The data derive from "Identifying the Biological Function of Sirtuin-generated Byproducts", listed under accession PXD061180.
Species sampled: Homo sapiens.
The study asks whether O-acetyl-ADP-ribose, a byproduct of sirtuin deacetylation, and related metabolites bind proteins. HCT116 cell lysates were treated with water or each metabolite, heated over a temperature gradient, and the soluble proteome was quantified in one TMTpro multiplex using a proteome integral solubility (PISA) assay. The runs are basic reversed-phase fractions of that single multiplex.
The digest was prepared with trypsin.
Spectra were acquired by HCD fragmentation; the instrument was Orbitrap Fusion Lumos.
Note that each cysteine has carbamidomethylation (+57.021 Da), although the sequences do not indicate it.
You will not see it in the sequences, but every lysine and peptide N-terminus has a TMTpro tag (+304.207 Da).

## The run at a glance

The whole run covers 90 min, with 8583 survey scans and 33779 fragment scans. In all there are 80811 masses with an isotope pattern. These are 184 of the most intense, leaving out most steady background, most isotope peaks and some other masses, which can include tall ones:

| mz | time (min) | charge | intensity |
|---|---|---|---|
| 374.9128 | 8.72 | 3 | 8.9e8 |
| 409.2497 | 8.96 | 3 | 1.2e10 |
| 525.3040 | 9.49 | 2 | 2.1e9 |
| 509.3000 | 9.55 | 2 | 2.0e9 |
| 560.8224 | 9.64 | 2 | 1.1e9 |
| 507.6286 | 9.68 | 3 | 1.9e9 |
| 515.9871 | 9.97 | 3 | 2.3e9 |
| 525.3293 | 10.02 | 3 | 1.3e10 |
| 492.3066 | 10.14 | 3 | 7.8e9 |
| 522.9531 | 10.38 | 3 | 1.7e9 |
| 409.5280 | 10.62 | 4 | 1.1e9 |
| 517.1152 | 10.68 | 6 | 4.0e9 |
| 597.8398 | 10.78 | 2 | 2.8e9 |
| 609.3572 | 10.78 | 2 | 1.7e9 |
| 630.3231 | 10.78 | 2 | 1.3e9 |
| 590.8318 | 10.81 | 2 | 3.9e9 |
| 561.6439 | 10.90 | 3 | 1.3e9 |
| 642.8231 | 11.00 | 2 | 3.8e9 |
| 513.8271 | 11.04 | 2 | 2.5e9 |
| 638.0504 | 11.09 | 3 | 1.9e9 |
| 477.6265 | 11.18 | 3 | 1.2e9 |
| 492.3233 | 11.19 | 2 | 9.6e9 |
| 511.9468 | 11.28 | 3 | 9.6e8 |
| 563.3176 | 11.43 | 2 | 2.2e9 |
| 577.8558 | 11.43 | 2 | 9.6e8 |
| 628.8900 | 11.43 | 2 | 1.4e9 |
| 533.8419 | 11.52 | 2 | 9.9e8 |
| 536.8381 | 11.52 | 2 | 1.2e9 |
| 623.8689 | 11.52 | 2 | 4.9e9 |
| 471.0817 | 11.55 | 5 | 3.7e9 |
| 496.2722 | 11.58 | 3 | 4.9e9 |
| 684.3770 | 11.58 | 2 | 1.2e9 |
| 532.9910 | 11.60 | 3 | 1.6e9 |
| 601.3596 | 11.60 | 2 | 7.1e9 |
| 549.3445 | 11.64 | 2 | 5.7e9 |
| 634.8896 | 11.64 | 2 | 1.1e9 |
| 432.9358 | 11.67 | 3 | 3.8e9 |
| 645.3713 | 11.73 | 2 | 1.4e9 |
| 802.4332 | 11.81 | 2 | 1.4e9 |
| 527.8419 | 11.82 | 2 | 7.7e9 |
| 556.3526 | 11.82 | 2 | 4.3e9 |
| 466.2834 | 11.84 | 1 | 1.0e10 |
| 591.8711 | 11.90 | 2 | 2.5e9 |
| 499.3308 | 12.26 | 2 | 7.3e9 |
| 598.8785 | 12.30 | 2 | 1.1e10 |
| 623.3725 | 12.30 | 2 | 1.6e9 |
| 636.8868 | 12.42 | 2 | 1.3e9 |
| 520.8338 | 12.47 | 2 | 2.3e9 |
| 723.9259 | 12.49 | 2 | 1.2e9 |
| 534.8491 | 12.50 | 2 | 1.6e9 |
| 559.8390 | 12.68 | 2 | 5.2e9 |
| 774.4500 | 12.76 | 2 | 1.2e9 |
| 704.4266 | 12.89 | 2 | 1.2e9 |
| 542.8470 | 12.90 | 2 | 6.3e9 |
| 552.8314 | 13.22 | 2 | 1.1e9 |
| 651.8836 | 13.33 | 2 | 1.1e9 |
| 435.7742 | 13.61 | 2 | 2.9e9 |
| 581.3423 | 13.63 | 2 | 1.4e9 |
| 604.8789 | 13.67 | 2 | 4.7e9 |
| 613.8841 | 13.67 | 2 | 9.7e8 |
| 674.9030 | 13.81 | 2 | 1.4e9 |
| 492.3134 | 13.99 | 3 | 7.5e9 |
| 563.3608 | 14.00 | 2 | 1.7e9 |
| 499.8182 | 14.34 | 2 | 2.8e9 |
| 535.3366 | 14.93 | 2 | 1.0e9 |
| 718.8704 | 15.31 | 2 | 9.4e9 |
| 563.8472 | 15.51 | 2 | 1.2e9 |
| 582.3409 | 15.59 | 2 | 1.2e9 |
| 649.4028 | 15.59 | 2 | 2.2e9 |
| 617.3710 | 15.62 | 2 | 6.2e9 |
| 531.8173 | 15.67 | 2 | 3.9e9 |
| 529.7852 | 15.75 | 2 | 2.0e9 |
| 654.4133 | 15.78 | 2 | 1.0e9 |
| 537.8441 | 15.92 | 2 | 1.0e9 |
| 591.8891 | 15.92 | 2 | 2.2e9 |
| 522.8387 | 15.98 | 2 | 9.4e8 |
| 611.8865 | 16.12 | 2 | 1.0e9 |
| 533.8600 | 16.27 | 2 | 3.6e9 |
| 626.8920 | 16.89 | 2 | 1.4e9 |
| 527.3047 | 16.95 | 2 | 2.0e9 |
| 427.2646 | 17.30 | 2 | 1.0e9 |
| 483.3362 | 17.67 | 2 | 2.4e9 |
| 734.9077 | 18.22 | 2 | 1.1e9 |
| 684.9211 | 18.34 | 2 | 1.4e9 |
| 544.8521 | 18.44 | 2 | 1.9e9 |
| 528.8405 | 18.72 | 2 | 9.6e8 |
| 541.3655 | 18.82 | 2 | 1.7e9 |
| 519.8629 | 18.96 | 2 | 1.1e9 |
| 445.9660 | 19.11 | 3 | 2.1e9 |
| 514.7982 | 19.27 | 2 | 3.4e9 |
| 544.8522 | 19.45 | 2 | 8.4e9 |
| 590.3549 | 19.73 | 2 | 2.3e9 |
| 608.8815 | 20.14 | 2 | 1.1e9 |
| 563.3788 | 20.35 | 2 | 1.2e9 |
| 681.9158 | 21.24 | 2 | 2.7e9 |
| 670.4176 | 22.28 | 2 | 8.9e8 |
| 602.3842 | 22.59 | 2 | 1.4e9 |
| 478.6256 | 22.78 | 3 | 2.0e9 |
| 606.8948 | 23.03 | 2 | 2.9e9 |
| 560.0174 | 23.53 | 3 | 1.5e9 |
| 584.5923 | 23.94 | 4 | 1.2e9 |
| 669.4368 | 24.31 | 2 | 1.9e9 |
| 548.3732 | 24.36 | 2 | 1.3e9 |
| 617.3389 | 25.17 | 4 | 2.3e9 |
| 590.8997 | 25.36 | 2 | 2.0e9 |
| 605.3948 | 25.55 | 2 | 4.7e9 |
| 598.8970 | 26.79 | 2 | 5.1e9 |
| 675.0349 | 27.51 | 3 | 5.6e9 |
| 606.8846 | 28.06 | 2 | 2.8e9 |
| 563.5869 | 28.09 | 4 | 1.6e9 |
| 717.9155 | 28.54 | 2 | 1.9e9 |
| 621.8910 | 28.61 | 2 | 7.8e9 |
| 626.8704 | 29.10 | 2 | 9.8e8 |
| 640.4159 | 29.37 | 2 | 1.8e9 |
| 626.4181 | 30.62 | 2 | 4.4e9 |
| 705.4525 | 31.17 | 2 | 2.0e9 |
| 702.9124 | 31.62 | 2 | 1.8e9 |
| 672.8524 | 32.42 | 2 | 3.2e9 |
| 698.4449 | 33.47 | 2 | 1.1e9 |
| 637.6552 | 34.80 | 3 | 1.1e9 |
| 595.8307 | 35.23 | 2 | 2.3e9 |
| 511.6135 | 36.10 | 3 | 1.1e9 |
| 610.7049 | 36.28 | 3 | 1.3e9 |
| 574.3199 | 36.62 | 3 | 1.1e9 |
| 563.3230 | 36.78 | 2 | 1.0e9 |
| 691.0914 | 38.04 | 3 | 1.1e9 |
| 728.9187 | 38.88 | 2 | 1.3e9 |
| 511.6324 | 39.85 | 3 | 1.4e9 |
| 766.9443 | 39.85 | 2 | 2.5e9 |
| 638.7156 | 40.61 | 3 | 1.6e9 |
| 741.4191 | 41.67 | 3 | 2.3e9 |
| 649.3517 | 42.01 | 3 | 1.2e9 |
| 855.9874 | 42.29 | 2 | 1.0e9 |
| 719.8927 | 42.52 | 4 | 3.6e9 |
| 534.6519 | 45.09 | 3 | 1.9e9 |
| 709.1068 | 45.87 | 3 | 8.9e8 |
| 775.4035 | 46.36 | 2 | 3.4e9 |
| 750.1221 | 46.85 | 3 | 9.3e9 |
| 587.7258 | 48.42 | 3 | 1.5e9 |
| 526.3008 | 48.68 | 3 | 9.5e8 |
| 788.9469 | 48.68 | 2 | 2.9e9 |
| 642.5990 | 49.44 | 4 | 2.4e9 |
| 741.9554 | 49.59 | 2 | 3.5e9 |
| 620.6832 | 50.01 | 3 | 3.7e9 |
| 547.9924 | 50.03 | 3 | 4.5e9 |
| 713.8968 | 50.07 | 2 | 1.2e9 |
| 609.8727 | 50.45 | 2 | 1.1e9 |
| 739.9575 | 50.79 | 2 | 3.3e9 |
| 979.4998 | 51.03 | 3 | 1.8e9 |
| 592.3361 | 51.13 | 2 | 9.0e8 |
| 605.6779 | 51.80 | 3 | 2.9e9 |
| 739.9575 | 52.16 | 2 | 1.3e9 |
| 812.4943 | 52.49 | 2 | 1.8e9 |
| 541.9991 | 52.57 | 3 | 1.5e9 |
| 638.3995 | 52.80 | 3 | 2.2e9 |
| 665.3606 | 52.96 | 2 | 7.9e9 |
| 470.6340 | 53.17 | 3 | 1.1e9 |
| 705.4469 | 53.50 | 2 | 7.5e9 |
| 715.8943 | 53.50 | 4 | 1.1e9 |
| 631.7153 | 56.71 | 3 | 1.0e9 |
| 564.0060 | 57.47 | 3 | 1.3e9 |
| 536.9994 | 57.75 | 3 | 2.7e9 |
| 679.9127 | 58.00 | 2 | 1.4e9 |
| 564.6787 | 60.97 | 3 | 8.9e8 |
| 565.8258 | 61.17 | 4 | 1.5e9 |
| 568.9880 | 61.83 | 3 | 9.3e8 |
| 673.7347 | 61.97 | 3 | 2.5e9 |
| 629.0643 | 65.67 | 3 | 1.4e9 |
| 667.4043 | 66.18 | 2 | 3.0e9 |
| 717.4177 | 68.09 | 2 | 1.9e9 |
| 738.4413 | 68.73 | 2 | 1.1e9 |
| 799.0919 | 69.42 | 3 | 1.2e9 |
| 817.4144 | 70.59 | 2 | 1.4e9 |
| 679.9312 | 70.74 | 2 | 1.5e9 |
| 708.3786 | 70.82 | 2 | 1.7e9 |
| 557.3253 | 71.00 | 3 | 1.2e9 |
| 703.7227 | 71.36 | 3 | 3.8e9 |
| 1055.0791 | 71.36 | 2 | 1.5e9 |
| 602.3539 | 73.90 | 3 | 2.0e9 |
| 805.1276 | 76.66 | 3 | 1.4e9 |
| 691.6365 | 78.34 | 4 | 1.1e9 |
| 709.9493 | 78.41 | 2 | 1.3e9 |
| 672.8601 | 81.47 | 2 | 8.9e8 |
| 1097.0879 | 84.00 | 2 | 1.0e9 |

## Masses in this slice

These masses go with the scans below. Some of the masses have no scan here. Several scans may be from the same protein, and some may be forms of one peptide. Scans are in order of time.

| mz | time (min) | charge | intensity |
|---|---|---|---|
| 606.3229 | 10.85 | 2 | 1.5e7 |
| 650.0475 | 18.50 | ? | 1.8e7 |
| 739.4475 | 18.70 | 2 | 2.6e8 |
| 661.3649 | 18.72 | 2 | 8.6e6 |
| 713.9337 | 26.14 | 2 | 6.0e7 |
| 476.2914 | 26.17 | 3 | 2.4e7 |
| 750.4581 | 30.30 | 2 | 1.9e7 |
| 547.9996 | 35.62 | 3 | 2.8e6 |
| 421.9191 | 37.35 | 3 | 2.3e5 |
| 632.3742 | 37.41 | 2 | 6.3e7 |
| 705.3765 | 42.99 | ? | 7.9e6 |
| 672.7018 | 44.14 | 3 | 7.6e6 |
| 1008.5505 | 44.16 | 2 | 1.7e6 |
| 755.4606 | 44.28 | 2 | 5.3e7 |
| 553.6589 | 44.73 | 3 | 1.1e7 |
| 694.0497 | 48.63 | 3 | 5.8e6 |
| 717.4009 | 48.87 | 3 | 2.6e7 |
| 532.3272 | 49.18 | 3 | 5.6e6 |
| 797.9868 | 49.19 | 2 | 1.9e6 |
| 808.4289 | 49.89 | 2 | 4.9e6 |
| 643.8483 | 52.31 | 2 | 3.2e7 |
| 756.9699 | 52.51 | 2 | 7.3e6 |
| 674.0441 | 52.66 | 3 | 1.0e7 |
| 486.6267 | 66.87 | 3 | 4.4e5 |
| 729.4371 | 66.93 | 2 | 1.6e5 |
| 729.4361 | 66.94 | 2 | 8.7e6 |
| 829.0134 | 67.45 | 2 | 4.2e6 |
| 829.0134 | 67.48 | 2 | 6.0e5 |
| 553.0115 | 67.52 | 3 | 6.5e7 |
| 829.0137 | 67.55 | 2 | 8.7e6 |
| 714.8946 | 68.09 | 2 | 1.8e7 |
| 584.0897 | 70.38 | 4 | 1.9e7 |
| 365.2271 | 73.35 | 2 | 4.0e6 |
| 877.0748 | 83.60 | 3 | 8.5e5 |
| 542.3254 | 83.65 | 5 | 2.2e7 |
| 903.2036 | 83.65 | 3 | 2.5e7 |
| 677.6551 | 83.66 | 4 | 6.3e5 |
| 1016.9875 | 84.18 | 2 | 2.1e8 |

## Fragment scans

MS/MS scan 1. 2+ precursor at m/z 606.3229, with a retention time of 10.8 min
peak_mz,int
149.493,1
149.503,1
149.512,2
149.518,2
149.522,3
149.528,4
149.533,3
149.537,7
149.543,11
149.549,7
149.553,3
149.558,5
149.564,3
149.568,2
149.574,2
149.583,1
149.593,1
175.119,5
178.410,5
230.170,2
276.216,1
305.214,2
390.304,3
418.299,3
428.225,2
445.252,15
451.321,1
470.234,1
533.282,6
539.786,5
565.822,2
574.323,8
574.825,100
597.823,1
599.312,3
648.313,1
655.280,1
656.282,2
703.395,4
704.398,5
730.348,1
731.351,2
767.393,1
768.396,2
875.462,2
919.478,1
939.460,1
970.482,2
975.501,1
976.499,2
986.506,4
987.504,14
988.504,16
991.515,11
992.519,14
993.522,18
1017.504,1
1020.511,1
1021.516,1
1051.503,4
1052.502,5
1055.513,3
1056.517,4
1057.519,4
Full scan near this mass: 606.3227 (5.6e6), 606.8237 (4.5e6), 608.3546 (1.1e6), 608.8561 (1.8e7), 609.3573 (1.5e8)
Assignments: {"y1 +R": 175.119, "y4 +NGV": 445.252, "b1 +L": 418.299, "b4 +M(+15.99)SD": 767.393, "y4-NH3": 428.225, "y7-CH4SO": 730.348, "b4-CH4SO": 703.395, "b7-NH3": 1020.511, "a1": 390.304, "parent-CH4SO++": 574.323, "whole tag": 305.214, "b7-NH3 isotope": 1021.516}
Peptide: LM(+15.99)SDNGVR
How sure: strong
Protein: Succinate--CoA ligase [GDP-forming] subunit beta, mitochondrial (SUCLG2, Q96I99)

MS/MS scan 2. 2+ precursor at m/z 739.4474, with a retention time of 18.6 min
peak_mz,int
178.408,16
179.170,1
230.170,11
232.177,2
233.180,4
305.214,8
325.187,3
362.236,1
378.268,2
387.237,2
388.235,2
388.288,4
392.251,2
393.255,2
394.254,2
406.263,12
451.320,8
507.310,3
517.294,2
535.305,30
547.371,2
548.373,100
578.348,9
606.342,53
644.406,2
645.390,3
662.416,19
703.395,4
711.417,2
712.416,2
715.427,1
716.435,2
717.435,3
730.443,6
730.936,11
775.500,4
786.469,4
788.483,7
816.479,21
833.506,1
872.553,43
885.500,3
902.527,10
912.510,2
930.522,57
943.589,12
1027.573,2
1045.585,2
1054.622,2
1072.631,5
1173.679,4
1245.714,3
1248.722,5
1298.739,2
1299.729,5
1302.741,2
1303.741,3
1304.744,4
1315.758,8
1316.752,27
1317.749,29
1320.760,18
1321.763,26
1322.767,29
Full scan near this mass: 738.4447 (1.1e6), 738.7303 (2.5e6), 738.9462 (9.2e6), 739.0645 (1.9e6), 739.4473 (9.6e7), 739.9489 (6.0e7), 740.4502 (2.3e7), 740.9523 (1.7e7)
Assignments: {"y1 +K": 451.320, "y2 +P": 548.373, "y3 +N": 662.416, "y4 +L": 775.500, "y5 +P": 872.553, "y6 +A": 943.589, "y7 +E": 1072.631, "b1 +T": 406.263, "b2 +E": 535.305, "b3 +A": 606.342, "b4 +P": 703.395, "b5 +L": 816.479, "b6 +N": 930.522, "b7 +P": 1027.573, "y3-H2O": 644.406, "y3-NH3": 645.390, "y7-H2O": 1054.622, "b2-H2O": 517.294, "b6-H2O": 912.510, "a1": 378.268, "a2": 507.310, "a3": 578.348, "a5": 788.483, "a6": 902.527, "parent-H2O++": 730.443, "parent-NH3++": 730.936, "int PLN": 325.187, "whole tag": 305.214}
Peptide: TEAPLNPK
How sure: very strong
Protein: Actin, cytoplasmic 2 (ACTG1, P63261) (or a close relative)

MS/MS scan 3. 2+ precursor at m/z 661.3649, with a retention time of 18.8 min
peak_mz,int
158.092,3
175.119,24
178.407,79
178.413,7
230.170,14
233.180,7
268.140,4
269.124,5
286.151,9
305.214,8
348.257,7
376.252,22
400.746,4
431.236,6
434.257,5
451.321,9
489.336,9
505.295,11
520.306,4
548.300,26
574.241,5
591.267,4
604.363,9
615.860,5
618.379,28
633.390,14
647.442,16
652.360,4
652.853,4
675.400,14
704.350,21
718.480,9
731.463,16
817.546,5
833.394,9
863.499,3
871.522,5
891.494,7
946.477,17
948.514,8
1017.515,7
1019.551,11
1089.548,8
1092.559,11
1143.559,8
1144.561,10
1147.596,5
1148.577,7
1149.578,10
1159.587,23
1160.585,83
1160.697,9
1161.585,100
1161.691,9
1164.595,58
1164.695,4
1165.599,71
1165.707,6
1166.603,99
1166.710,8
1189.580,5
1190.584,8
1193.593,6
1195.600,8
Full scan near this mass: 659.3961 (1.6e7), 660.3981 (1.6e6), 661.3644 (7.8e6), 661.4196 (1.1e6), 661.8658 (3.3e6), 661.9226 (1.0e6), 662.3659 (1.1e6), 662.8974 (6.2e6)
Assignments: {"y1 +R": 175.119, "y4 +GAQ": 431.236, "y5 +C": 591.267, "y6 +I": 704.350, "y7 +E": 833.394, "y8 +L": 946.477, "b1 +A": 376.252, "b2 +L": 489.336, "b3 +E": 618.379, "b4 +I": 731.463, "b5 +C": 891.494, "b6 +G": 948.514, "b7 +A": 1019.551, "y1-NH3": 158.092, "y2-NH3": 286.151, "y5-NH3": 574.241, "a1": 348.257, "a5": 863.499, "parent-H2O++": 652.360, "parent-NH3++": 652.853, "whole tag": 305.214}
Peptide: ALEICGAQR
How sure: strong
Other candidates: ALEICQQR [very weak]
Another sequence also explains some of the peaks.
Protein: Testis-specific Y-encoded-like protein 1 (TSPYL1, Q9H0U9)

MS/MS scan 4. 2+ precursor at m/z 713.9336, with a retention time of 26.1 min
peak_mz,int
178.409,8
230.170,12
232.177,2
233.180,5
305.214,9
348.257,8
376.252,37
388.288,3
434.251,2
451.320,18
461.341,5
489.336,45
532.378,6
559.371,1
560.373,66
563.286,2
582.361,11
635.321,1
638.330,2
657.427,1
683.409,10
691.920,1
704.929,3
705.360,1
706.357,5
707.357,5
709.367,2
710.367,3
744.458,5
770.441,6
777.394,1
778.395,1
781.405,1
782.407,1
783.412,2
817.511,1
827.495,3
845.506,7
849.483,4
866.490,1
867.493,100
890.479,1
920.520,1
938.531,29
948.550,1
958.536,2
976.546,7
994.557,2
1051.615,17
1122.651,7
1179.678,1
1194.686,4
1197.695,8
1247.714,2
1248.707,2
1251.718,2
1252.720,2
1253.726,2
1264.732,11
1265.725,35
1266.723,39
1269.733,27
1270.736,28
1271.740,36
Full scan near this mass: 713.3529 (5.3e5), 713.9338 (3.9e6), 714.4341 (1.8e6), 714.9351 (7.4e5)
Assignments: {"y1 +K": 451.320, "y2 +M": 582.361, "y3 +T": 683.409, "y4 +S": 770.441, "y5 +P": 867.493, "y5++": 434.251, "y6 +A": 938.531, "y7 +L": 1051.615, "b1 +A": 376.252, "b2 +L": 489.336, "b3 +A": 560.373, "b4 +P": 657.427, "b5 +S": 744.458, "b6 +T": 845.506, "b7 +M": 976.546, "y5-H2O": 849.483, "y6-H2O": 920.520, "b6-H2O": 827.495, "b7-H2O": 958.536, "a1": 348.257, "a2": 461.341, "a3": 532.378, "a6": 817.511, "a7": 948.550, "parent-H2O++": 704.929, "whole tag": 305.214}
Peptide: ALAPSTMK
How sure: very strong
Protein: Actin, cytoplasmic 2 (ACTG1, P63261) (or a close relative)

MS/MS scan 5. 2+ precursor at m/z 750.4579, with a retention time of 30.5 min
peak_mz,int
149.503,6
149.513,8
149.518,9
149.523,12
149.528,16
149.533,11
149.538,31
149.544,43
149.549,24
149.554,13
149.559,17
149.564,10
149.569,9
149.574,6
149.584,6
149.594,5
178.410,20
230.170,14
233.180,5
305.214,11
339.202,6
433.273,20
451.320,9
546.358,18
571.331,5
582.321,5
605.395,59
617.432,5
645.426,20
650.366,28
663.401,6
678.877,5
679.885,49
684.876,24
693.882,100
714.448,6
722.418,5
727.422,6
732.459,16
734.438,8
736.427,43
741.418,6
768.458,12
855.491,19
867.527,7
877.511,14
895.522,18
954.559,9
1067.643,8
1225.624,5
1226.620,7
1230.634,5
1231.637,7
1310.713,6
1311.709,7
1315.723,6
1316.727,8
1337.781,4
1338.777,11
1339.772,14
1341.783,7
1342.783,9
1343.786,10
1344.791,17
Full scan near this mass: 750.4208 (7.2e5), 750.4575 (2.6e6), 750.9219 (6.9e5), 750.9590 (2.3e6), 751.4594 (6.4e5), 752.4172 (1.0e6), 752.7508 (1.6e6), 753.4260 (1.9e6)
Assignments: {"y1 +K": 451.320, "y3 +PG": 605.395, "y4 +Y": 768.458, "y5 +S": 855.491, "y6 +V": 954.559, "y7 +L": 1067.643, "b1 +Q": 433.273, "b2 +L": 546.358, "b3 +V": 645.426, "b4 +S": 732.459, "b5 +Y": 895.522, "b4-H2O": 714.448, "b5-H2O": 877.511, "a3": 617.432, "a5": 867.527, "whole tag": 305.214}
Peptide: QLVSYPGK
How sure: very strong
Protein: Nuclear cap-binding protein subunit 1 (NCBP1, Q09161)

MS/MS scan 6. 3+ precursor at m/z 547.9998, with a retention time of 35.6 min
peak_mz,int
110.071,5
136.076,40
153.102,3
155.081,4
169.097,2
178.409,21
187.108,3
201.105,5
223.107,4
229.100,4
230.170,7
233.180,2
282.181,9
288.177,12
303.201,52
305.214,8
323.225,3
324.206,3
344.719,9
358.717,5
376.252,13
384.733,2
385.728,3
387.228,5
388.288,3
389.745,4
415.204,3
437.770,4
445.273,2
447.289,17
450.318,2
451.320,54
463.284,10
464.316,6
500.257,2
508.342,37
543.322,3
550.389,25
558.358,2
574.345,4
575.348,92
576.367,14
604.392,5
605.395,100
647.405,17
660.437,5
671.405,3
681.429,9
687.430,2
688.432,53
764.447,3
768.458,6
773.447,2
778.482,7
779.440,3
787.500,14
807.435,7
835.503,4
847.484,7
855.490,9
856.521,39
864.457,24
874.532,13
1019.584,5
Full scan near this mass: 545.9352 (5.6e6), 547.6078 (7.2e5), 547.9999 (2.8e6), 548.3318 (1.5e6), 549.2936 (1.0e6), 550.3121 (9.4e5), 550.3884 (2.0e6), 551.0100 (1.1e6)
Against scan 5, the neutral mass is about 142.08 Da heavier. The peaks in common include that scan's y1, y3, y4 and y5. Shifted by that mass: that scan's b1 to 575.348 (b3 here), b2 to 688.432 (b4 here), b3 to 787.500 (b5 here), b4 to 874.532 (b6 here).
Assignments: {"y1 +K": 451.320, "y2 +G": 508.342, "y3 +P": 605.395, "y3++": 303.201, "y4 +Y": 768.458, "y4++": 384.733, "y5 +S": 855.490, "b1 +A": 376.252, "b2 +A": 447.289, "b3 +Q": 575.348, "b4 +L": 688.432, "b5 +V": 787.500, "b6 +S": 874.532, "b4-NH3": 671.405, "b6-H2O": 856.521, "b7-H2O": 1019.584, "a4": 660.437, "int PG": 155.081, "int VS-H2O": 169.097, "int VS": 187.108, "imm Y": 136.076, "whole tag": 305.214}
Peptide: AAQLVSYPGK
How sure: very strong
Protein: Nuclear cap-binding protein subunit 1 (NCBP1, Q09161)

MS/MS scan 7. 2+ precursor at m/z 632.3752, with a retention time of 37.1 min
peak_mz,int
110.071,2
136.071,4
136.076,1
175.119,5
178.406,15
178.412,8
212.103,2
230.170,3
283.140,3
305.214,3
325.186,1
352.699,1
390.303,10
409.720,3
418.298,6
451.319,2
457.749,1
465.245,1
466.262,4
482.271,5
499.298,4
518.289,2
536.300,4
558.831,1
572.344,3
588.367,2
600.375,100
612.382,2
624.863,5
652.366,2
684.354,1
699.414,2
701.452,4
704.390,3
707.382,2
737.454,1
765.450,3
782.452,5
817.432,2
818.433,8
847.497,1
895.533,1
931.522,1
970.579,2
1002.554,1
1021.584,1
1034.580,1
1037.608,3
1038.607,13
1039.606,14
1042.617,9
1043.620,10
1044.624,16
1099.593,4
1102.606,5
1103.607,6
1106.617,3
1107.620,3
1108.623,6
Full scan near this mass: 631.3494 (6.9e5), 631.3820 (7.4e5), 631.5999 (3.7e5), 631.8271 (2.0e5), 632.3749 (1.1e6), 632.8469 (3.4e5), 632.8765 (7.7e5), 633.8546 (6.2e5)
Assignments: {"y1 +R": 175.119, "y4 +PNL": 499.298, "y5 +I": 612.382, "y6 +S": 699.414, "b1 +I": 418.298, "b3 +M(+15.99)S": 652.366, "b4 +I": 765.450, "y4-NH3": 482.271, "y7-CH4SO": 782.452, "b3-CH4SO": 588.367, "b4-CH4SO": 701.452, "a1": 390.303, "a4": 737.454, "parent-CH4SO++": 600.375, "whole tag": 305.214}
Peptide: IM(+15.99)SIPNLR
How sure: strong
Protein: Dynactin subunit 4 (DCTN4, Q9UJW0)

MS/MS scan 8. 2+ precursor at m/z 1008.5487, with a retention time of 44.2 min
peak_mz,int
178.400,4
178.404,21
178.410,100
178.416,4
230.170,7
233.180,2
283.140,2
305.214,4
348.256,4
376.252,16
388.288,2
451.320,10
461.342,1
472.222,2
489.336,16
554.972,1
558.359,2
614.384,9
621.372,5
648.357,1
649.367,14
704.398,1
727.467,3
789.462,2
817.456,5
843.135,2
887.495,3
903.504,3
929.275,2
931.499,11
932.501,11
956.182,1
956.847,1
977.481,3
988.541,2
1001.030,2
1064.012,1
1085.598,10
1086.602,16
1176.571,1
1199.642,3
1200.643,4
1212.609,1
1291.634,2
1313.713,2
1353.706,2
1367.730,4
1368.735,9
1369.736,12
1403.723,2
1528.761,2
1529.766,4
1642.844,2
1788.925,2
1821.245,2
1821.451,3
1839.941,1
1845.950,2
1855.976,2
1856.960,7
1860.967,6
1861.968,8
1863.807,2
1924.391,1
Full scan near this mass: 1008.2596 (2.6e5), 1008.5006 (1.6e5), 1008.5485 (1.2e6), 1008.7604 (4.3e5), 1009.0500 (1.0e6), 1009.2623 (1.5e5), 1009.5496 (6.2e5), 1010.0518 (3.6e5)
Assignments: {"y1 +K": 451.320, "y2 +Y": 614.384, "y3 +I": 727.467, "y4 +C": 887.495, "y5 +T": 988.541, "y6 +P": 1085.598, "y7 +N": 1199.642, "y9 +PA": 1367.730, "b1 +A": 376.252, "b2 +L": 489.336, "b3 +C": 649.367, "b5 +PA": 817.456, "b6 +N": 931.499, "a1": 348.256, "a2": 461.342, "a3": 621.372, "a5": 789.462, "a6": 903.504, "int PAN": 283.140, "int PTCI": 472.222, "whole tag": 305.214, "b6 isotope": 932.501, "y7 isotope": 1200.643}
Peptide: ALCPANPTCIYK
How sure: very strong
Protein: Nuclear cap-binding protein subunit 1 (NCBP1, Q09161)

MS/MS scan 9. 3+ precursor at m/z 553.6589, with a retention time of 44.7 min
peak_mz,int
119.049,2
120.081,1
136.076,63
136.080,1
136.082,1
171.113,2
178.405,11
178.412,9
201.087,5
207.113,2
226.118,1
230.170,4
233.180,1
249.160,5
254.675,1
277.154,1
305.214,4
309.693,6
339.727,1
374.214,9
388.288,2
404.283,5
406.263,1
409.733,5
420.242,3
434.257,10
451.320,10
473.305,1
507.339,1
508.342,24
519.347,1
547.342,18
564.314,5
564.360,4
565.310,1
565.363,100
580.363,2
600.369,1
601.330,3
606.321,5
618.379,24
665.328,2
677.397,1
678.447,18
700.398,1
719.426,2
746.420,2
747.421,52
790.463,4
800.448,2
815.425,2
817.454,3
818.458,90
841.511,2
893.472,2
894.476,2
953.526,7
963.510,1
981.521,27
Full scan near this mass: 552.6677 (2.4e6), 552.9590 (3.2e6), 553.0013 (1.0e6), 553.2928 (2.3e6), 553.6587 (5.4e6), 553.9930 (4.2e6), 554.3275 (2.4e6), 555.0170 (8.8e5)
Assignments: {"y1 +K": 451.320, "y2 +G": 508.342, "y2++": 254.675, "y3 +G": 565.363, "y4 +L": 678.447, "y4++": 339.727, "y5 +Y": 841.511, "b1 +E": 434.257, "b2 +I": 547.342, "b3 +A": 618.379, "b4 +E": 747.421, "b5 +A": 818.458, "b6 +Y": 981.521, "b3-H2O": 600.369, "b5-H2O": 800.448, "b6-H2O": 963.510, "a1": 406.263, "a2": 519.347, "a4": 719.426, "a5": 790.463, "a6": 953.526, "int LG": 171.113, "int AE": 201.087, "int YL-CO": 249.160, "int YL": 277.154, "imm Y": 136.076, "whole tag": 305.214}
Peptide: EIAEAYLGGK
How sure: very strong
Protein: Heat shock-related 70 kDa protein 2 (HSPA2, P54652)

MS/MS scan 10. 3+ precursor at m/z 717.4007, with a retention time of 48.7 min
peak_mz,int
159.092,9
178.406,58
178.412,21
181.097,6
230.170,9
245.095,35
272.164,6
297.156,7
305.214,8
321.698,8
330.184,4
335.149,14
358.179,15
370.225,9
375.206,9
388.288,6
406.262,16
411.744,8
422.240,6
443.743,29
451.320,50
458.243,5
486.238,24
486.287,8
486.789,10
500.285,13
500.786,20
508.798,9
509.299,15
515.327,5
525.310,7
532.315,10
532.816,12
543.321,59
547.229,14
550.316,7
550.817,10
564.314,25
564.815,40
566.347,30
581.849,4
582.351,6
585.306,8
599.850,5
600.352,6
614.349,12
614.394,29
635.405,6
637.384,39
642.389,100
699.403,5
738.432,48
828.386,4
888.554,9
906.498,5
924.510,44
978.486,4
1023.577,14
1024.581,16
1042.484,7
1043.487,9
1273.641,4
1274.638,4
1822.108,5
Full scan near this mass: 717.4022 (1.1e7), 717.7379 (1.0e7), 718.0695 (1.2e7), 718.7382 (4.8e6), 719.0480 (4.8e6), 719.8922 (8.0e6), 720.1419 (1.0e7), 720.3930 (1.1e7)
Assignments: {"y1 +K": 451.320, "y2 +D": 566.347, "y3 +A": 637.384, "y4 +T": 738.432, "y5 +W": 924.510, "y6 +V": 1023.577, "b1 +T": 406.262, "b2 +H": 543.321, "b2++": 272.164, "b3 +V": 642.389, "b3++": 321.698, "b4++ +P": 370.225, "b5++ +M(+15.99)": 443.743, "b6++ +L": 500.285, "b7++ +Q": 564.314, "y5-H2O": 906.498, "b2-H2O": 525.310, "a2": 515.327, "a3": 614.394, "int PM(+15.99)": 245.095, "int PM(+15.99)L": 358.179, "int VWTA": 458.243, "int PM(+15.99)LQ": 486.238, "int PM(+15.99)LQV": 585.306, "imm W": 159.092, "whole tag": 305.214, "y6 isotope": 1024.581}
Peptide: THVPM(+15.99)LQVWTADK
How sure: very strong
Protein: Nuclear cap-binding protein subunit 1 (NCBP1, Q09161)

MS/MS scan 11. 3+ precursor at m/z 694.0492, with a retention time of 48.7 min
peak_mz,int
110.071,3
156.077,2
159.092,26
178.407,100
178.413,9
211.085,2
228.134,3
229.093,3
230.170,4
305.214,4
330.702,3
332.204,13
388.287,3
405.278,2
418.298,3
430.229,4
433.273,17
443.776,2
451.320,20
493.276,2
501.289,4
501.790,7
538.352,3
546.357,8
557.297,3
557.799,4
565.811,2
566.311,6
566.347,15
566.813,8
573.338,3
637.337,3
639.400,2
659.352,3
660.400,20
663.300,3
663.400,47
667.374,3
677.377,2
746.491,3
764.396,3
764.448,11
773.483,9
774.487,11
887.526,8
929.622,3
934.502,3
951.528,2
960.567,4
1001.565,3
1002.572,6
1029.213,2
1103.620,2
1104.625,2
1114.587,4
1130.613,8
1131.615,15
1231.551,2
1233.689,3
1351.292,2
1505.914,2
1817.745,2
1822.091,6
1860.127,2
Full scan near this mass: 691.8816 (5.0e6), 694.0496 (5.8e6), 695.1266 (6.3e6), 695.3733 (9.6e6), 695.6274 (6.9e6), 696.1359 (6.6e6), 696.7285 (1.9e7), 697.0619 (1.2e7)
Assignments: {"y1 +K": 451.320, "y2 +D": 566.347, "y3 +P": 663.400, "y3++": 332.204, "y4 +T": 764.448, "b1 +Q": 433.273, "b2 +L": 546.357, "b3 +N": 660.400, "b4 +L": 773.483, "b5 +N": 887.526, "b6 +N": 1001.565, "b7 +E": 1130.613, "a1": 405.278, "int LN": 228.134, "int NN": 229.093, "imm W": 159.092, "whole tag": 305.214}
Peptide: QLNLNNEWTPDK
How sure: very strong
Protein: Volume-regulated anion channel subunit LRRC8C (LRRC8C, Q8TDW0)

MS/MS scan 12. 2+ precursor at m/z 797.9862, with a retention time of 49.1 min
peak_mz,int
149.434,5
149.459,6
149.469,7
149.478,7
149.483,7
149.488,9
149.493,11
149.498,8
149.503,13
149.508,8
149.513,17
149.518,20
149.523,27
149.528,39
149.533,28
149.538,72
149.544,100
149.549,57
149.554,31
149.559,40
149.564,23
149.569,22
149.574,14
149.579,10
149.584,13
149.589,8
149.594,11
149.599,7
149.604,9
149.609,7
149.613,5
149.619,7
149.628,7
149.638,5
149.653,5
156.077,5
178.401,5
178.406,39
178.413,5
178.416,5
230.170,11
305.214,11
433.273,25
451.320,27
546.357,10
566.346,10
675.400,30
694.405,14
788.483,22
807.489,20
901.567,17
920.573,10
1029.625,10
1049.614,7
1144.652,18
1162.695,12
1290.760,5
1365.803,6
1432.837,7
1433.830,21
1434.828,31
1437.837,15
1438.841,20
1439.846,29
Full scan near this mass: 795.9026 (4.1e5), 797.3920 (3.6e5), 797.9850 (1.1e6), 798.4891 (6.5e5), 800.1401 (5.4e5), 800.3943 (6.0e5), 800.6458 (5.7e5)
Assignments: {"y1 +K": 451.320, "y2 +D": 566.346, "y3 +Q": 694.405, "y4 +L": 807.489, "y5 +I": 920.573, "y6 +E": 1049.614, "y7 +L": 1162.695, "b1 +Q": 433.273, "b2 +L": 546.357, "b3 +E": 675.400, "b4 +I": 788.483, "b5 +L": 901.567, "b6 +Q": 1029.625, "b7 +D": 1144.652, "whole tag": 305.214}
Peptide: QLEILQDK
How sure: very strong
Protein: Acid-sensing ion channel 1 (ASIC1, P78348)

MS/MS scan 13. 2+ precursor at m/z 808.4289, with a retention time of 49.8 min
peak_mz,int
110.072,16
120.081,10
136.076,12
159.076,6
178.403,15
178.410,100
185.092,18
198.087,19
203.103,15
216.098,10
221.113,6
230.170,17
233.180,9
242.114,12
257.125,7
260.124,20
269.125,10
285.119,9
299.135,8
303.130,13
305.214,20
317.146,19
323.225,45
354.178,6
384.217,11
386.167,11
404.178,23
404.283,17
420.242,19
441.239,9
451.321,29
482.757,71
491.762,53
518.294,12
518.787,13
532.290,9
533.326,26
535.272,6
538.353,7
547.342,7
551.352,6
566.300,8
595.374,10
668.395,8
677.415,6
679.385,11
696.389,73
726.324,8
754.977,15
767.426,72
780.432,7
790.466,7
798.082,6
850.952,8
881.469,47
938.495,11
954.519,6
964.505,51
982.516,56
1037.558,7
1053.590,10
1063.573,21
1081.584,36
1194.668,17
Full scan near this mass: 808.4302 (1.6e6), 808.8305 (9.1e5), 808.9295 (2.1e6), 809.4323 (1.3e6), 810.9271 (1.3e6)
Assignments: {"y2 +TT": 221.113, "y6": 535.272, "b1 +D": 420.242, "b2 +L": 533.326, "b3 +Y": 696.389, "b4 +A": 767.426, "b5 +N": 881.469, "b6 +T": 982.516, "b7 +V": 1081.584, "b8 +L": 1194.668, "y2-H2O": 203.103, "y3-H2O": 260.124, "y4-H2O": 317.146, "y5-H2O": 404.178, "b6-H2O": 964.505, "b7-H2O": 1063.573, "a3": 668.395, "a6": 954.519, "a7": 1053.590, "int GT": 159.076, "int NT-H2O": 198.087, "int NT": 216.098, "int SGGT": 303.130, "imm Y": 136.076, "whole tag": 305.214}
Peptide: DLYANTVLSGGTT
How sure: very strong
Protein: Actin, cytoplasmic 2 (ACTG1, P63261) (or a close relative)

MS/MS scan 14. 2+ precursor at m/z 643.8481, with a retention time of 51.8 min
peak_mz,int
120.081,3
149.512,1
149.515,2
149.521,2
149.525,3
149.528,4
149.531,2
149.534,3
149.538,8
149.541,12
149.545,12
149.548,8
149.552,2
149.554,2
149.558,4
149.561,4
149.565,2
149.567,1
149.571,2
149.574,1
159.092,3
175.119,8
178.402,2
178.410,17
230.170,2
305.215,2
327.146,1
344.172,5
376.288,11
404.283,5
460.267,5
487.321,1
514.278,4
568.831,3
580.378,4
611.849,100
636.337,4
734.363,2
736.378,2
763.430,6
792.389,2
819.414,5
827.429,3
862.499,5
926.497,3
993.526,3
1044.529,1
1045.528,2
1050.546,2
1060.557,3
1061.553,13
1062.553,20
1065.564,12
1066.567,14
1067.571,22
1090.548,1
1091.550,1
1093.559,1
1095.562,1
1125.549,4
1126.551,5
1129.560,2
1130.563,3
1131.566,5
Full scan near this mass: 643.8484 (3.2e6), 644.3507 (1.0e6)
Assignments: {"y1 +R": 175.119, "y3 +VW": 460.267, "y5 +FE": 736.378, "b1 +V": 404.283, "b4 +M(+15.99)FE": 827.429, "b5 +V": 926.497, "y2-NH3": 344.172, "y6-CH4SO": 819.414, "b2-CH4SO": 487.321, "b4-CH4SO": 763.430, "b5-CH4SO": 862.499, "a1": 376.288, "parent-CH4SO++": 611.849, "imm F": 120.081, "imm W": 159.092, "whole tag": 305.215}
Peptide: VM(+15.99)FEVWR
How sure: strong
Protein: Nuclear cap-binding protein subunit 1 (NCBP1, Q09161)

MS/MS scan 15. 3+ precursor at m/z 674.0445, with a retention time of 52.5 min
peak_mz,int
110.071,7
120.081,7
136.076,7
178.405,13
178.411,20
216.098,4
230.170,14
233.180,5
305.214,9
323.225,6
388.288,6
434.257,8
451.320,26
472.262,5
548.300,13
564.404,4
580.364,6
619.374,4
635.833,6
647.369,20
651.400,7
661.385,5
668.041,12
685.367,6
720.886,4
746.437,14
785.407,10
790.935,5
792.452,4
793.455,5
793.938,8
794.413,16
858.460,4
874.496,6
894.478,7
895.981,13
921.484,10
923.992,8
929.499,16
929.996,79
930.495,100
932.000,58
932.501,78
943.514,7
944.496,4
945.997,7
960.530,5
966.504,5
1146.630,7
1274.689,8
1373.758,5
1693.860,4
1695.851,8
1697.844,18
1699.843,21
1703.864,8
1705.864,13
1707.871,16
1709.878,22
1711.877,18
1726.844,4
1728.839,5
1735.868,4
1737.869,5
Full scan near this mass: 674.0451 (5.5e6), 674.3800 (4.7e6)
Assignments: no ion series assigned
Peptide: no reliable match

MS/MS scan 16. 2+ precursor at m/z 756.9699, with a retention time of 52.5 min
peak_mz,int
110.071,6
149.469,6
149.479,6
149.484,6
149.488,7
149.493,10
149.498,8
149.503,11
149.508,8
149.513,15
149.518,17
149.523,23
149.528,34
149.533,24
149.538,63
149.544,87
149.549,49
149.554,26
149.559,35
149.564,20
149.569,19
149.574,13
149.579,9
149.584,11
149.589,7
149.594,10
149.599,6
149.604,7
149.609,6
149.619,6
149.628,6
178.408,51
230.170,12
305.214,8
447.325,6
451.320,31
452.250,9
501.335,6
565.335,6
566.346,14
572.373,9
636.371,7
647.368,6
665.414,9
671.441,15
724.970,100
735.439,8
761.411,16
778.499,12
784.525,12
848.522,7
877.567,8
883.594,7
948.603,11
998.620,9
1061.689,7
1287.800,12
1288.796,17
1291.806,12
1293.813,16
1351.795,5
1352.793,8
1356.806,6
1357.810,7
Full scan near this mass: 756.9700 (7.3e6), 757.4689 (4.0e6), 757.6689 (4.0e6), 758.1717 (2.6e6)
Assignments: {"y1 +K": 451.320, "y2 +D": 566.346, "y3 +V": 665.414, "y4 +L": 778.499, "y5 +V": 877.567, "y6 +A": 948.603, "y7 +I": 1061.689, "b1 +M(+15.99)": 452.250, "b2 +I": 565.335, "b3 +A": 636.371, "b4 +V": 735.439, "b5 +L": 848.522, "b2-CH4SO": 501.335, "b3-CH4SO": 572.373, "b4-CH4SO": 671.441, "b5-CH4SO": 784.525, "b6-CH4SO": 883.594, "b7-CH4SO": 998.620, "parent-CH4SO++": 724.970, "whole tag": 305.214}
Peptide: M(+15.99)IAVLVDK
How sure: strong
Protein: Nuclear cap-binding protein subunit 1 (NCBP1, Q09161)

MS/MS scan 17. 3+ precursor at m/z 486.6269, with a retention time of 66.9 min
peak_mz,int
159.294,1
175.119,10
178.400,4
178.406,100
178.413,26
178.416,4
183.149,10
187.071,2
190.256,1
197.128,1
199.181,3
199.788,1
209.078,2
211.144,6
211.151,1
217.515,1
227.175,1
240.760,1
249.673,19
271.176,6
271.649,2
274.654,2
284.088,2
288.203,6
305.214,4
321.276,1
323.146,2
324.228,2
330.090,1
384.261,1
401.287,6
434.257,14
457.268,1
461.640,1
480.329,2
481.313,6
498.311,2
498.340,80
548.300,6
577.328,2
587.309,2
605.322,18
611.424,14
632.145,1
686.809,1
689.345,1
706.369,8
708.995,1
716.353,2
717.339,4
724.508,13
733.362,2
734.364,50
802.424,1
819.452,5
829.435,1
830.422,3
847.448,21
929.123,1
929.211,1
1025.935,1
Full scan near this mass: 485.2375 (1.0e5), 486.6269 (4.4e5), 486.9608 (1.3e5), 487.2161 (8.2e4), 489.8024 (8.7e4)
Assignments: {"y1 +R": 175.119, "y2 +L": 288.203, "y3 +I": 401.287, "y4 +P": 498.340, "y4++": 249.673, "y5 +L": 611.424, "y6 +L": 724.508, "b1 +E": 434.257, "b2 +N": 548.300, "b3 +G": 605.322, "b4 +E": 734.364, "b5 +L": 847.448, "y2-NH3": 271.176, "y3-NH3": 384.261, "y4-H2O": 480.329, "y4-NH3": 481.313, "b3-H2O": 587.309, "b4-H2O": 716.353, "b4-NH3": 717.339, "b5-H2O": 829.435, "b5-NH3": 830.422, "a3": 577.328, "a4": 706.369, "a5": 819.452, "int LP-CO": 183.149, "int GE": 187.071, "int LL-CO": 199.181, "int LP": 211.144, "int LL": 227.175, "int LLP": 324.228, "whole tag": 305.214}
Peptide: ENGELLPILR
How sure: very strong
Protein: Glutaredoxin-3 (GLRX3, O76003)

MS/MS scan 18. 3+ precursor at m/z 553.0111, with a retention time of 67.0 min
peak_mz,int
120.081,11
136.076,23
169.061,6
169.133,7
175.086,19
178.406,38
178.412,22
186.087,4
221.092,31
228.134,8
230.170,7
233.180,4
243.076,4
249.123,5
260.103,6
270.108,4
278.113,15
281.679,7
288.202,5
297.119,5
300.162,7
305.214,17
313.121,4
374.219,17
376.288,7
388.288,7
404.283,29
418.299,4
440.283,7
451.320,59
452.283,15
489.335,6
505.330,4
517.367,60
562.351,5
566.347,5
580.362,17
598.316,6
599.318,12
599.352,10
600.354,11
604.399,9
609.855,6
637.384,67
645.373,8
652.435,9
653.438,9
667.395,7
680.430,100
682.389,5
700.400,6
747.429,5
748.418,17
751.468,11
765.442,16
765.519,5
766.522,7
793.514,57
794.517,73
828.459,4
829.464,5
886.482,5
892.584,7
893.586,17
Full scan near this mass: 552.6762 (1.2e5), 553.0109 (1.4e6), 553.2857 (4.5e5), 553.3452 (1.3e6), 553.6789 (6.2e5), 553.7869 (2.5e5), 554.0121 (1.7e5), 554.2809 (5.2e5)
Assignments: {"y1 +K": 451.320, "y2 +E": 580.362, "y3 +G": 637.384, "y4 +Q": 765.442, "b1 +V": 404.283, "b2 +L": 517.367, "b3 +Y": 680.430, "b4 +L": 793.514, "b5 +V": 892.584, "y2-H2O": 562.351, "y2-H2O++": 281.679, "y4-H2O": 747.429, "y4-NH3": 748.418, "y4-H2O++": 374.219, "a1": 376.288, "a3": 652.435, "a4": 765.519, "int QG": 186.087, "int VQ": 228.134, "imm Y": 136.076, "whole tag": 305.214}
Peptide: VLYLVQGEK
How sure: very strong
Protein: Dynactin subunit 4 (DCTN4, Q9UJW0)

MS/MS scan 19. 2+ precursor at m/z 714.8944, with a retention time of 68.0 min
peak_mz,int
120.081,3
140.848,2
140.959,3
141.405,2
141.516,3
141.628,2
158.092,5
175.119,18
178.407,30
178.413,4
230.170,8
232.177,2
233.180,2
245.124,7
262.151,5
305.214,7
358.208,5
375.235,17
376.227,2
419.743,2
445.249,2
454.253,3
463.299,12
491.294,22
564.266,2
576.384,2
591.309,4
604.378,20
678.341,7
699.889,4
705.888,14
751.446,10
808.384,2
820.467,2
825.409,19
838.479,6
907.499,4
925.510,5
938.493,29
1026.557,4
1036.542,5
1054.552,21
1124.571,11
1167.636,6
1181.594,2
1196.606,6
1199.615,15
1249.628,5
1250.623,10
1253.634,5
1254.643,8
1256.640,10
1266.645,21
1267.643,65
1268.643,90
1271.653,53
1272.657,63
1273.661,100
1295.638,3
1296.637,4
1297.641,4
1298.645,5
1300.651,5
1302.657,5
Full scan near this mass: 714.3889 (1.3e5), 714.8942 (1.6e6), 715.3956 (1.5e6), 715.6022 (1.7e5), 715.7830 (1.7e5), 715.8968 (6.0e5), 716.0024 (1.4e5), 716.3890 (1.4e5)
Assignments: {"y1 +R": 175.119, "y2 +S": 262.151, "y3 +L": 375.235, "y5 +SE": 591.309, "y6 +S": 678.341, "y7 +F": 825.409, "y8 +I": 938.493, "b1 +W": 491.294, "b2 +I": 604.378, "b3 +F": 751.446, "b4 +S": 838.479, "b5 +S": 925.510, "b6 +E": 1054.552, "b7 +L": 1167.636, "y1-NH3": 158.092, "y2-NH3": 245.124, "y3-NH3": 358.208, "y7-NH3": 808.384, "b4-H2O": 820.467, "b5-H2O": 907.499, "b6-H2O": 1036.542, "a1": 463.299, "a2": 576.384, "a6": 1026.557, "parent-H2O++": 705.888, "imm F": 120.081, "whole tag": 305.214}
Peptide: WIFSSELSR
How sure: very strong
Protein: Nuclear cap-binding protein subunit 1 (NCBP1, Q09161)

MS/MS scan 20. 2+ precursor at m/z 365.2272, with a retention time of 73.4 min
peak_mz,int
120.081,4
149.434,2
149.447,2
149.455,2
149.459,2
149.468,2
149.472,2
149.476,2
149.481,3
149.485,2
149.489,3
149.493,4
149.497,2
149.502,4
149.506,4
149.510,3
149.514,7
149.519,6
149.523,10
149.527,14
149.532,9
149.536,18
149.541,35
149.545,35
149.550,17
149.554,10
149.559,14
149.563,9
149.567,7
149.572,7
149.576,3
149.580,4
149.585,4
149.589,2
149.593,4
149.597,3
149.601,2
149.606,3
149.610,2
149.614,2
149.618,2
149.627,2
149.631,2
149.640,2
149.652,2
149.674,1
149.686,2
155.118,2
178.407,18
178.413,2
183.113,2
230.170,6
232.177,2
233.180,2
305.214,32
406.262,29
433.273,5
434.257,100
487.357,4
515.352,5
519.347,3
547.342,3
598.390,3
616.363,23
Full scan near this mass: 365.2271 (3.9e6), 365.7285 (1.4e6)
Assignments: no ion series assigned
Peptide: unknown

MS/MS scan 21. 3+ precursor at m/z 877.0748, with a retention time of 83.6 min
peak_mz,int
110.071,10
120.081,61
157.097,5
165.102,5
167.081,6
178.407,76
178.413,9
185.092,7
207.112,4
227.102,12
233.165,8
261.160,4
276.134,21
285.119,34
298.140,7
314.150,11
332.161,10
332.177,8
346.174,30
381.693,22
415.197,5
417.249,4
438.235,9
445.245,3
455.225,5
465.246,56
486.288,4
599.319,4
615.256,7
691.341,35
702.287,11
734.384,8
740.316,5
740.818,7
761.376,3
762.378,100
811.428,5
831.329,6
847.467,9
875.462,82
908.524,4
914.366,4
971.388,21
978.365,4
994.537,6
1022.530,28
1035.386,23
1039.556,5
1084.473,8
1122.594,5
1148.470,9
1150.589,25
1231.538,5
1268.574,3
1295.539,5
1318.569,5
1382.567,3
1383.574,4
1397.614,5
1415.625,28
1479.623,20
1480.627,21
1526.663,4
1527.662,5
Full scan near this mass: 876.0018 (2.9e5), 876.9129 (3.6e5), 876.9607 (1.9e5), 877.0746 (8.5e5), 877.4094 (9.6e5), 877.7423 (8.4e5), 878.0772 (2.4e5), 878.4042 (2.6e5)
Assignments: {"y2 +HE": 285.119, "y4 +GI": 455.225, "y5 +C": 615.256, "y6 +S": 702.287, "y7 +E": 831.329, "y8 +M(+15.99)": 978.365, "y9 +G": 1035.386, "y10 +L": 1148.470, "y11 +F": 1295.539, "y12 +S": 1382.567, "y13 +P": 1479.623, "y13++": 740.316, "b1 +C": 465.246, "b3 +PE": 691.341, "b4 +A": 762.378, "b5 +L": 875.462, "b6 +F": 1022.530, "b7 +Q": 1150.589, "y8-CH4SO": 914.366, "y9-CH4SO": 971.388, "y10-CH4SO": 1084.473, "y11-CH4SO": 1231.538, "y12-CH4SO": 1318.569, "y13-CH4SO": 1415.625, "a4": 734.384, "a5": 847.467, "a6": 994.537, "a7": 1122.594, "int PS-CO": 157.097, "int PS-H2O": 167.081, "int PS": 185.092, "int PE": 227.102, "int LF-CO": 233.165, "int LF": 261.160, "int FQ": 276.134, "int PEA": 298.140, "int PSF-H2O": 314.150, "int PSF": 332.161, "int PSFL": 445.245, "imm H": 110.071, "imm F": 120.081, "y13++ isotope": 740.818, "y12 isotope": 1383.574, "y13 isotope": 1480.627}
Peptide: CPEALFQPSFLGM(+15.99)ESCGIHE
How sure: very strong
Protein: Actin, cytoplasmic 2 (ACTG1, P63261) (or a close relative)

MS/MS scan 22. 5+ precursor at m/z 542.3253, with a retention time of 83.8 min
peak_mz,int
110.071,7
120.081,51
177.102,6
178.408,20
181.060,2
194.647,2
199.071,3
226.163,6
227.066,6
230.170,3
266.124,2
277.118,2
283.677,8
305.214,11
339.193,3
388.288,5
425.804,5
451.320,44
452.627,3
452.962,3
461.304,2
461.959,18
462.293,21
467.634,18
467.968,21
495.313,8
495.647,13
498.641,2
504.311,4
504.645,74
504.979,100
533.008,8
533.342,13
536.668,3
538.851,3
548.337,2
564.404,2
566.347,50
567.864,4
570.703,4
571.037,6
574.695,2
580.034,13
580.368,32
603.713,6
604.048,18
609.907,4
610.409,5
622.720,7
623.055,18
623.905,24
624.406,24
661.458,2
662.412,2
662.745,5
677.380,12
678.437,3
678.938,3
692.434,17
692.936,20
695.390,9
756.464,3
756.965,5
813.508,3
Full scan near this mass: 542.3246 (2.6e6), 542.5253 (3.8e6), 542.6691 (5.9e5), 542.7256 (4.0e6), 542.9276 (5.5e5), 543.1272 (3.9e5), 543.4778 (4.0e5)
Assignments: {"y1 +K": 451.320, "y1++": 226.163, "y2 +D": 566.347, "y2++": 283.677, "y3 +E": 695.390, "b2++ +LK": 425.804, "b4++ +PE": 538.851, "b6++ +GL": 623.905, "b7++ +H": 692.434, "b7+++": 461.959, "b8++ +Q": 756.464, "b8+++": 504.645, "b10+++ +LL": 580.034, "b11+++ +A": 603.713, "b12+++ +G": 622.720, "y2-H2O": 548.337, "y3-H2O": 677.380, "y3-H2O++": 339.193, "int HQ": 266.124, "int FE": 277.118, "imm H": 110.071, "imm F": 120.081, "whole tag": 305.214, "b7+++ isotope": 462.293, "b8+++ isotope": 504.979, "b6++ isotope": 624.406, "b7++ isotope": 692.936, "b8++ isotope": 756.965}
Peptide: LKPEGLHQLLAGFEDK
How sure: very strong
Protein: Inosine triphosphate pyrophosphatase (ITPA, Q9BY32)

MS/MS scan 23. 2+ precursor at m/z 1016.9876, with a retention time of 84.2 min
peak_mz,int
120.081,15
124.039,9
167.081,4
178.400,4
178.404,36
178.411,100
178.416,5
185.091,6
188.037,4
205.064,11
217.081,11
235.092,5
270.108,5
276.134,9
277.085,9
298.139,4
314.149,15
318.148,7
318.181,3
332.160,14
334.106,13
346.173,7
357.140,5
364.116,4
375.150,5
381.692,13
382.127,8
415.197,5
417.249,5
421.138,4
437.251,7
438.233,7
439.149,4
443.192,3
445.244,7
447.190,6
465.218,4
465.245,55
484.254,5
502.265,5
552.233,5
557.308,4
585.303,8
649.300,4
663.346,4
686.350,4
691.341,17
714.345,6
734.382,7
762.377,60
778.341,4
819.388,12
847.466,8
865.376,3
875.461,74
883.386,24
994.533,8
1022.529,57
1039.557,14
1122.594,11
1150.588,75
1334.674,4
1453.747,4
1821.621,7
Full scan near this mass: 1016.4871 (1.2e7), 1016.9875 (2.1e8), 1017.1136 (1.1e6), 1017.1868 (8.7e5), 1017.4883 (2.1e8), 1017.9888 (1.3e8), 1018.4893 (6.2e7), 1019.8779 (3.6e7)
Compared with scan 21, the neutral mass is about 596.24 Da lighter. The peaks in common include that scan's b1, b3, b4, b5, b6 and b7. Shifted by that mass: scan 21's y7 to 235.092 (y2 here), y8 to 382.127 (y3 here), y9 to 439.149 (y4 here), y10 to 552.233 (y5 here), y13 to 883.386 (y8 here).
Assignments: {"y2 +ES": 235.092, "y3 +M(+15.99)": 382.127, "y4 +G": 439.149, "y5 +L": 552.233, "y8 +PSF": 883.386, "b1 +C": 465.245, "b3 +PE": 691.341, "b4 +A": 762.377, "b5 +L": 875.461, "b6 +F": 1022.529, "b7 +Q": 1150.588, "b9 +PS": 1334.674, "y2-H2O": 217.081, "y3-H2O": 364.116, "y4-CH4SO": 375.150, "y4-H2O": 421.138, "y8-CH4SO": 819.388, "y8-H2O": 865.376, "a1": 437.251, "a3": 663.346, "a4": 734.382, "a5": 847.466, "a6": 994.533, "a7": 1122.594, "int PS-H2O": 167.081, "int PS": 185.091, "int GM(+15.99)": 205.064, "int FQ": 276.134, "int M(+15.99)E": 277.085, "int PEA": 298.139, "int PSF-H2O": 314.149, "int LGM(+15.99)": 318.148, "int FLG": 318.181, "int PSF": 332.160, "int GM(+15.99)E": 334.106, "int PSFL": 445.244, "int LGM(+15.99)E": 447.190, "int FLGM(+15.99)": 465.218, "int PSFLG": 502.265, "int PSFLGM(+15.99)": 649.300, "int PEALFQ": 686.350, "imm F": 120.081}
Peptide: CPEALFQPSFLGM(+15.99)ES
How sure: very strong
Protein: Actin, cytoplasmic 2 (ACTG1, P63261) (or a close relative)

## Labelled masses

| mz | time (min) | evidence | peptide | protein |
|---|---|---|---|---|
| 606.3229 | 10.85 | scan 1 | LM(+15.99)SDNGVR | SUCLG2 |
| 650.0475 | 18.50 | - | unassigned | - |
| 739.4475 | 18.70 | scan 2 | TEAPLNPK | ACTG1 (or a close relative) |
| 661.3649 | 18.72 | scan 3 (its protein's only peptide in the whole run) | ALEICGAQR | TSPYL1 (rests on one peptide) |
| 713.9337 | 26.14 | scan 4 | ALAPSTMK | ACTG1 (or a close relative) |
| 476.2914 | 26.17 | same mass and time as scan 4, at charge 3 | ALAPSTMK | ACTG1 (or a close relative) |
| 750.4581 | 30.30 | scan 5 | QLVSYPGK | NCBP1 |
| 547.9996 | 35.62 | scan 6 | AAQLVSYPGK | NCBP1 |
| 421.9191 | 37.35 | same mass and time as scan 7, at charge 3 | IM(+15.99)SIPNLR | DCTN4 |
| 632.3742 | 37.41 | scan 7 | IM(+15.99)SIPNLR | DCTN4 |
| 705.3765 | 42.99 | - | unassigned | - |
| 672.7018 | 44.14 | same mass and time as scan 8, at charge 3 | ALCPANPTCIYK | NCBP1 |
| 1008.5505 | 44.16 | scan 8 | ALCPANPTCIYK | NCBP1 |
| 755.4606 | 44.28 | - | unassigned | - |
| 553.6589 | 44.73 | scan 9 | EIAEAYLGGK | HSPA2 |
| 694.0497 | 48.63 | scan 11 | QLNLNNEWTPDK | LRRC8C |
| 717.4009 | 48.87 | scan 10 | THVPM(+15.99)LQVWTADK | NCBP1 |
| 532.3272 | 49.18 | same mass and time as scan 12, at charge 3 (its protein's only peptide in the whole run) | QLEILQDK | ASIC1 (rests on one peptide) |
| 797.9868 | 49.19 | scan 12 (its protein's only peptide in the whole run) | QLEILQDK | ASIC1 (rests on one peptide) |
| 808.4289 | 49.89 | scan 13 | DLYANTVLSGGTT | ACTG1 (or a close relative) |
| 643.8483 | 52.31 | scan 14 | VM(+15.99)FEVWR | NCBP1 |
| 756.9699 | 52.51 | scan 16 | M(+15.99)IAVLVDK | NCBP1 |
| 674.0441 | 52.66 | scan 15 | unassigned | - |
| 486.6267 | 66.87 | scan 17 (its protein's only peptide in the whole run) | ENGELLPILR | GLRX3 (rests on one peptide) |
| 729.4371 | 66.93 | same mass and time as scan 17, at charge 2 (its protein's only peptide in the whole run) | ENGELLPILR | GLRX3 (rests on one peptide) |
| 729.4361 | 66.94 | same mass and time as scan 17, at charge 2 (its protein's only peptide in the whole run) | ENGELLPILR | GLRX3 (rests on one peptide) |
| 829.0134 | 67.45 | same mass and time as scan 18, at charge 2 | VLYLVQGEK | DCTN4 |
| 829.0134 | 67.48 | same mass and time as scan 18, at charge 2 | VLYLVQGEK | DCTN4 |
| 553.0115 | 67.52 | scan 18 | VLYLVQGEK | DCTN4 |
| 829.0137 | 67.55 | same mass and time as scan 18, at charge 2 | VLYLVQGEK | DCTN4 |
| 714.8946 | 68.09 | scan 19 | WIFSSELSR | NCBP1 |
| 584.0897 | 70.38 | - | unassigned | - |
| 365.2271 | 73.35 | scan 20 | unassigned | - |
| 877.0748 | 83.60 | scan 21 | CPEALFQPSFLGM(+15.99)ESCGIHE | ACTG1 (or a close relative) |
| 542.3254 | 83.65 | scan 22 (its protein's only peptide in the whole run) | LKPEGLHQLLAGFEDK | ITPA (rests on one peptide) |
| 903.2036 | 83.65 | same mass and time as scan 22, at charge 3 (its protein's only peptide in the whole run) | LKPEGLHQLLAGFEDK | ITPA (rests on one peptide) |
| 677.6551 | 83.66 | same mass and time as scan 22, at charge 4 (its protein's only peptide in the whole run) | LKPEGLHQLLAGFEDK | ITPA (rests on one peptide) |
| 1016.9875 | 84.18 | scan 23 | CPEALFQPSFLGM(+15.99)ES | ACTG1 (or a close relative) |

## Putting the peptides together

- Scans 2, 4, 13, 21 and 23: 5 peptides of Actin, cytoplasmic 2 (ACTG1, P63261). These scans cover residues 106-113, 257-276, 292-304 and 319-326 of its 375 residues. Each could also come from a close relative.
- Scans 5, 6, 8, 10, 14, 16 and 19: 7 peptides of Nuclear cap-binding protein subunit 1 (NCBP1, Q09161). These scans cover residues 209-221, 333-342, 475-486, 589-595, 600-607 and 622-630 of its 790 residues.
- Scans 7 and 18: 2 peptides of Dynactin subunit 4 (DCTN4, Q9UJW0). These scans cover residues 10-18 and 311-318 of its 460 residues.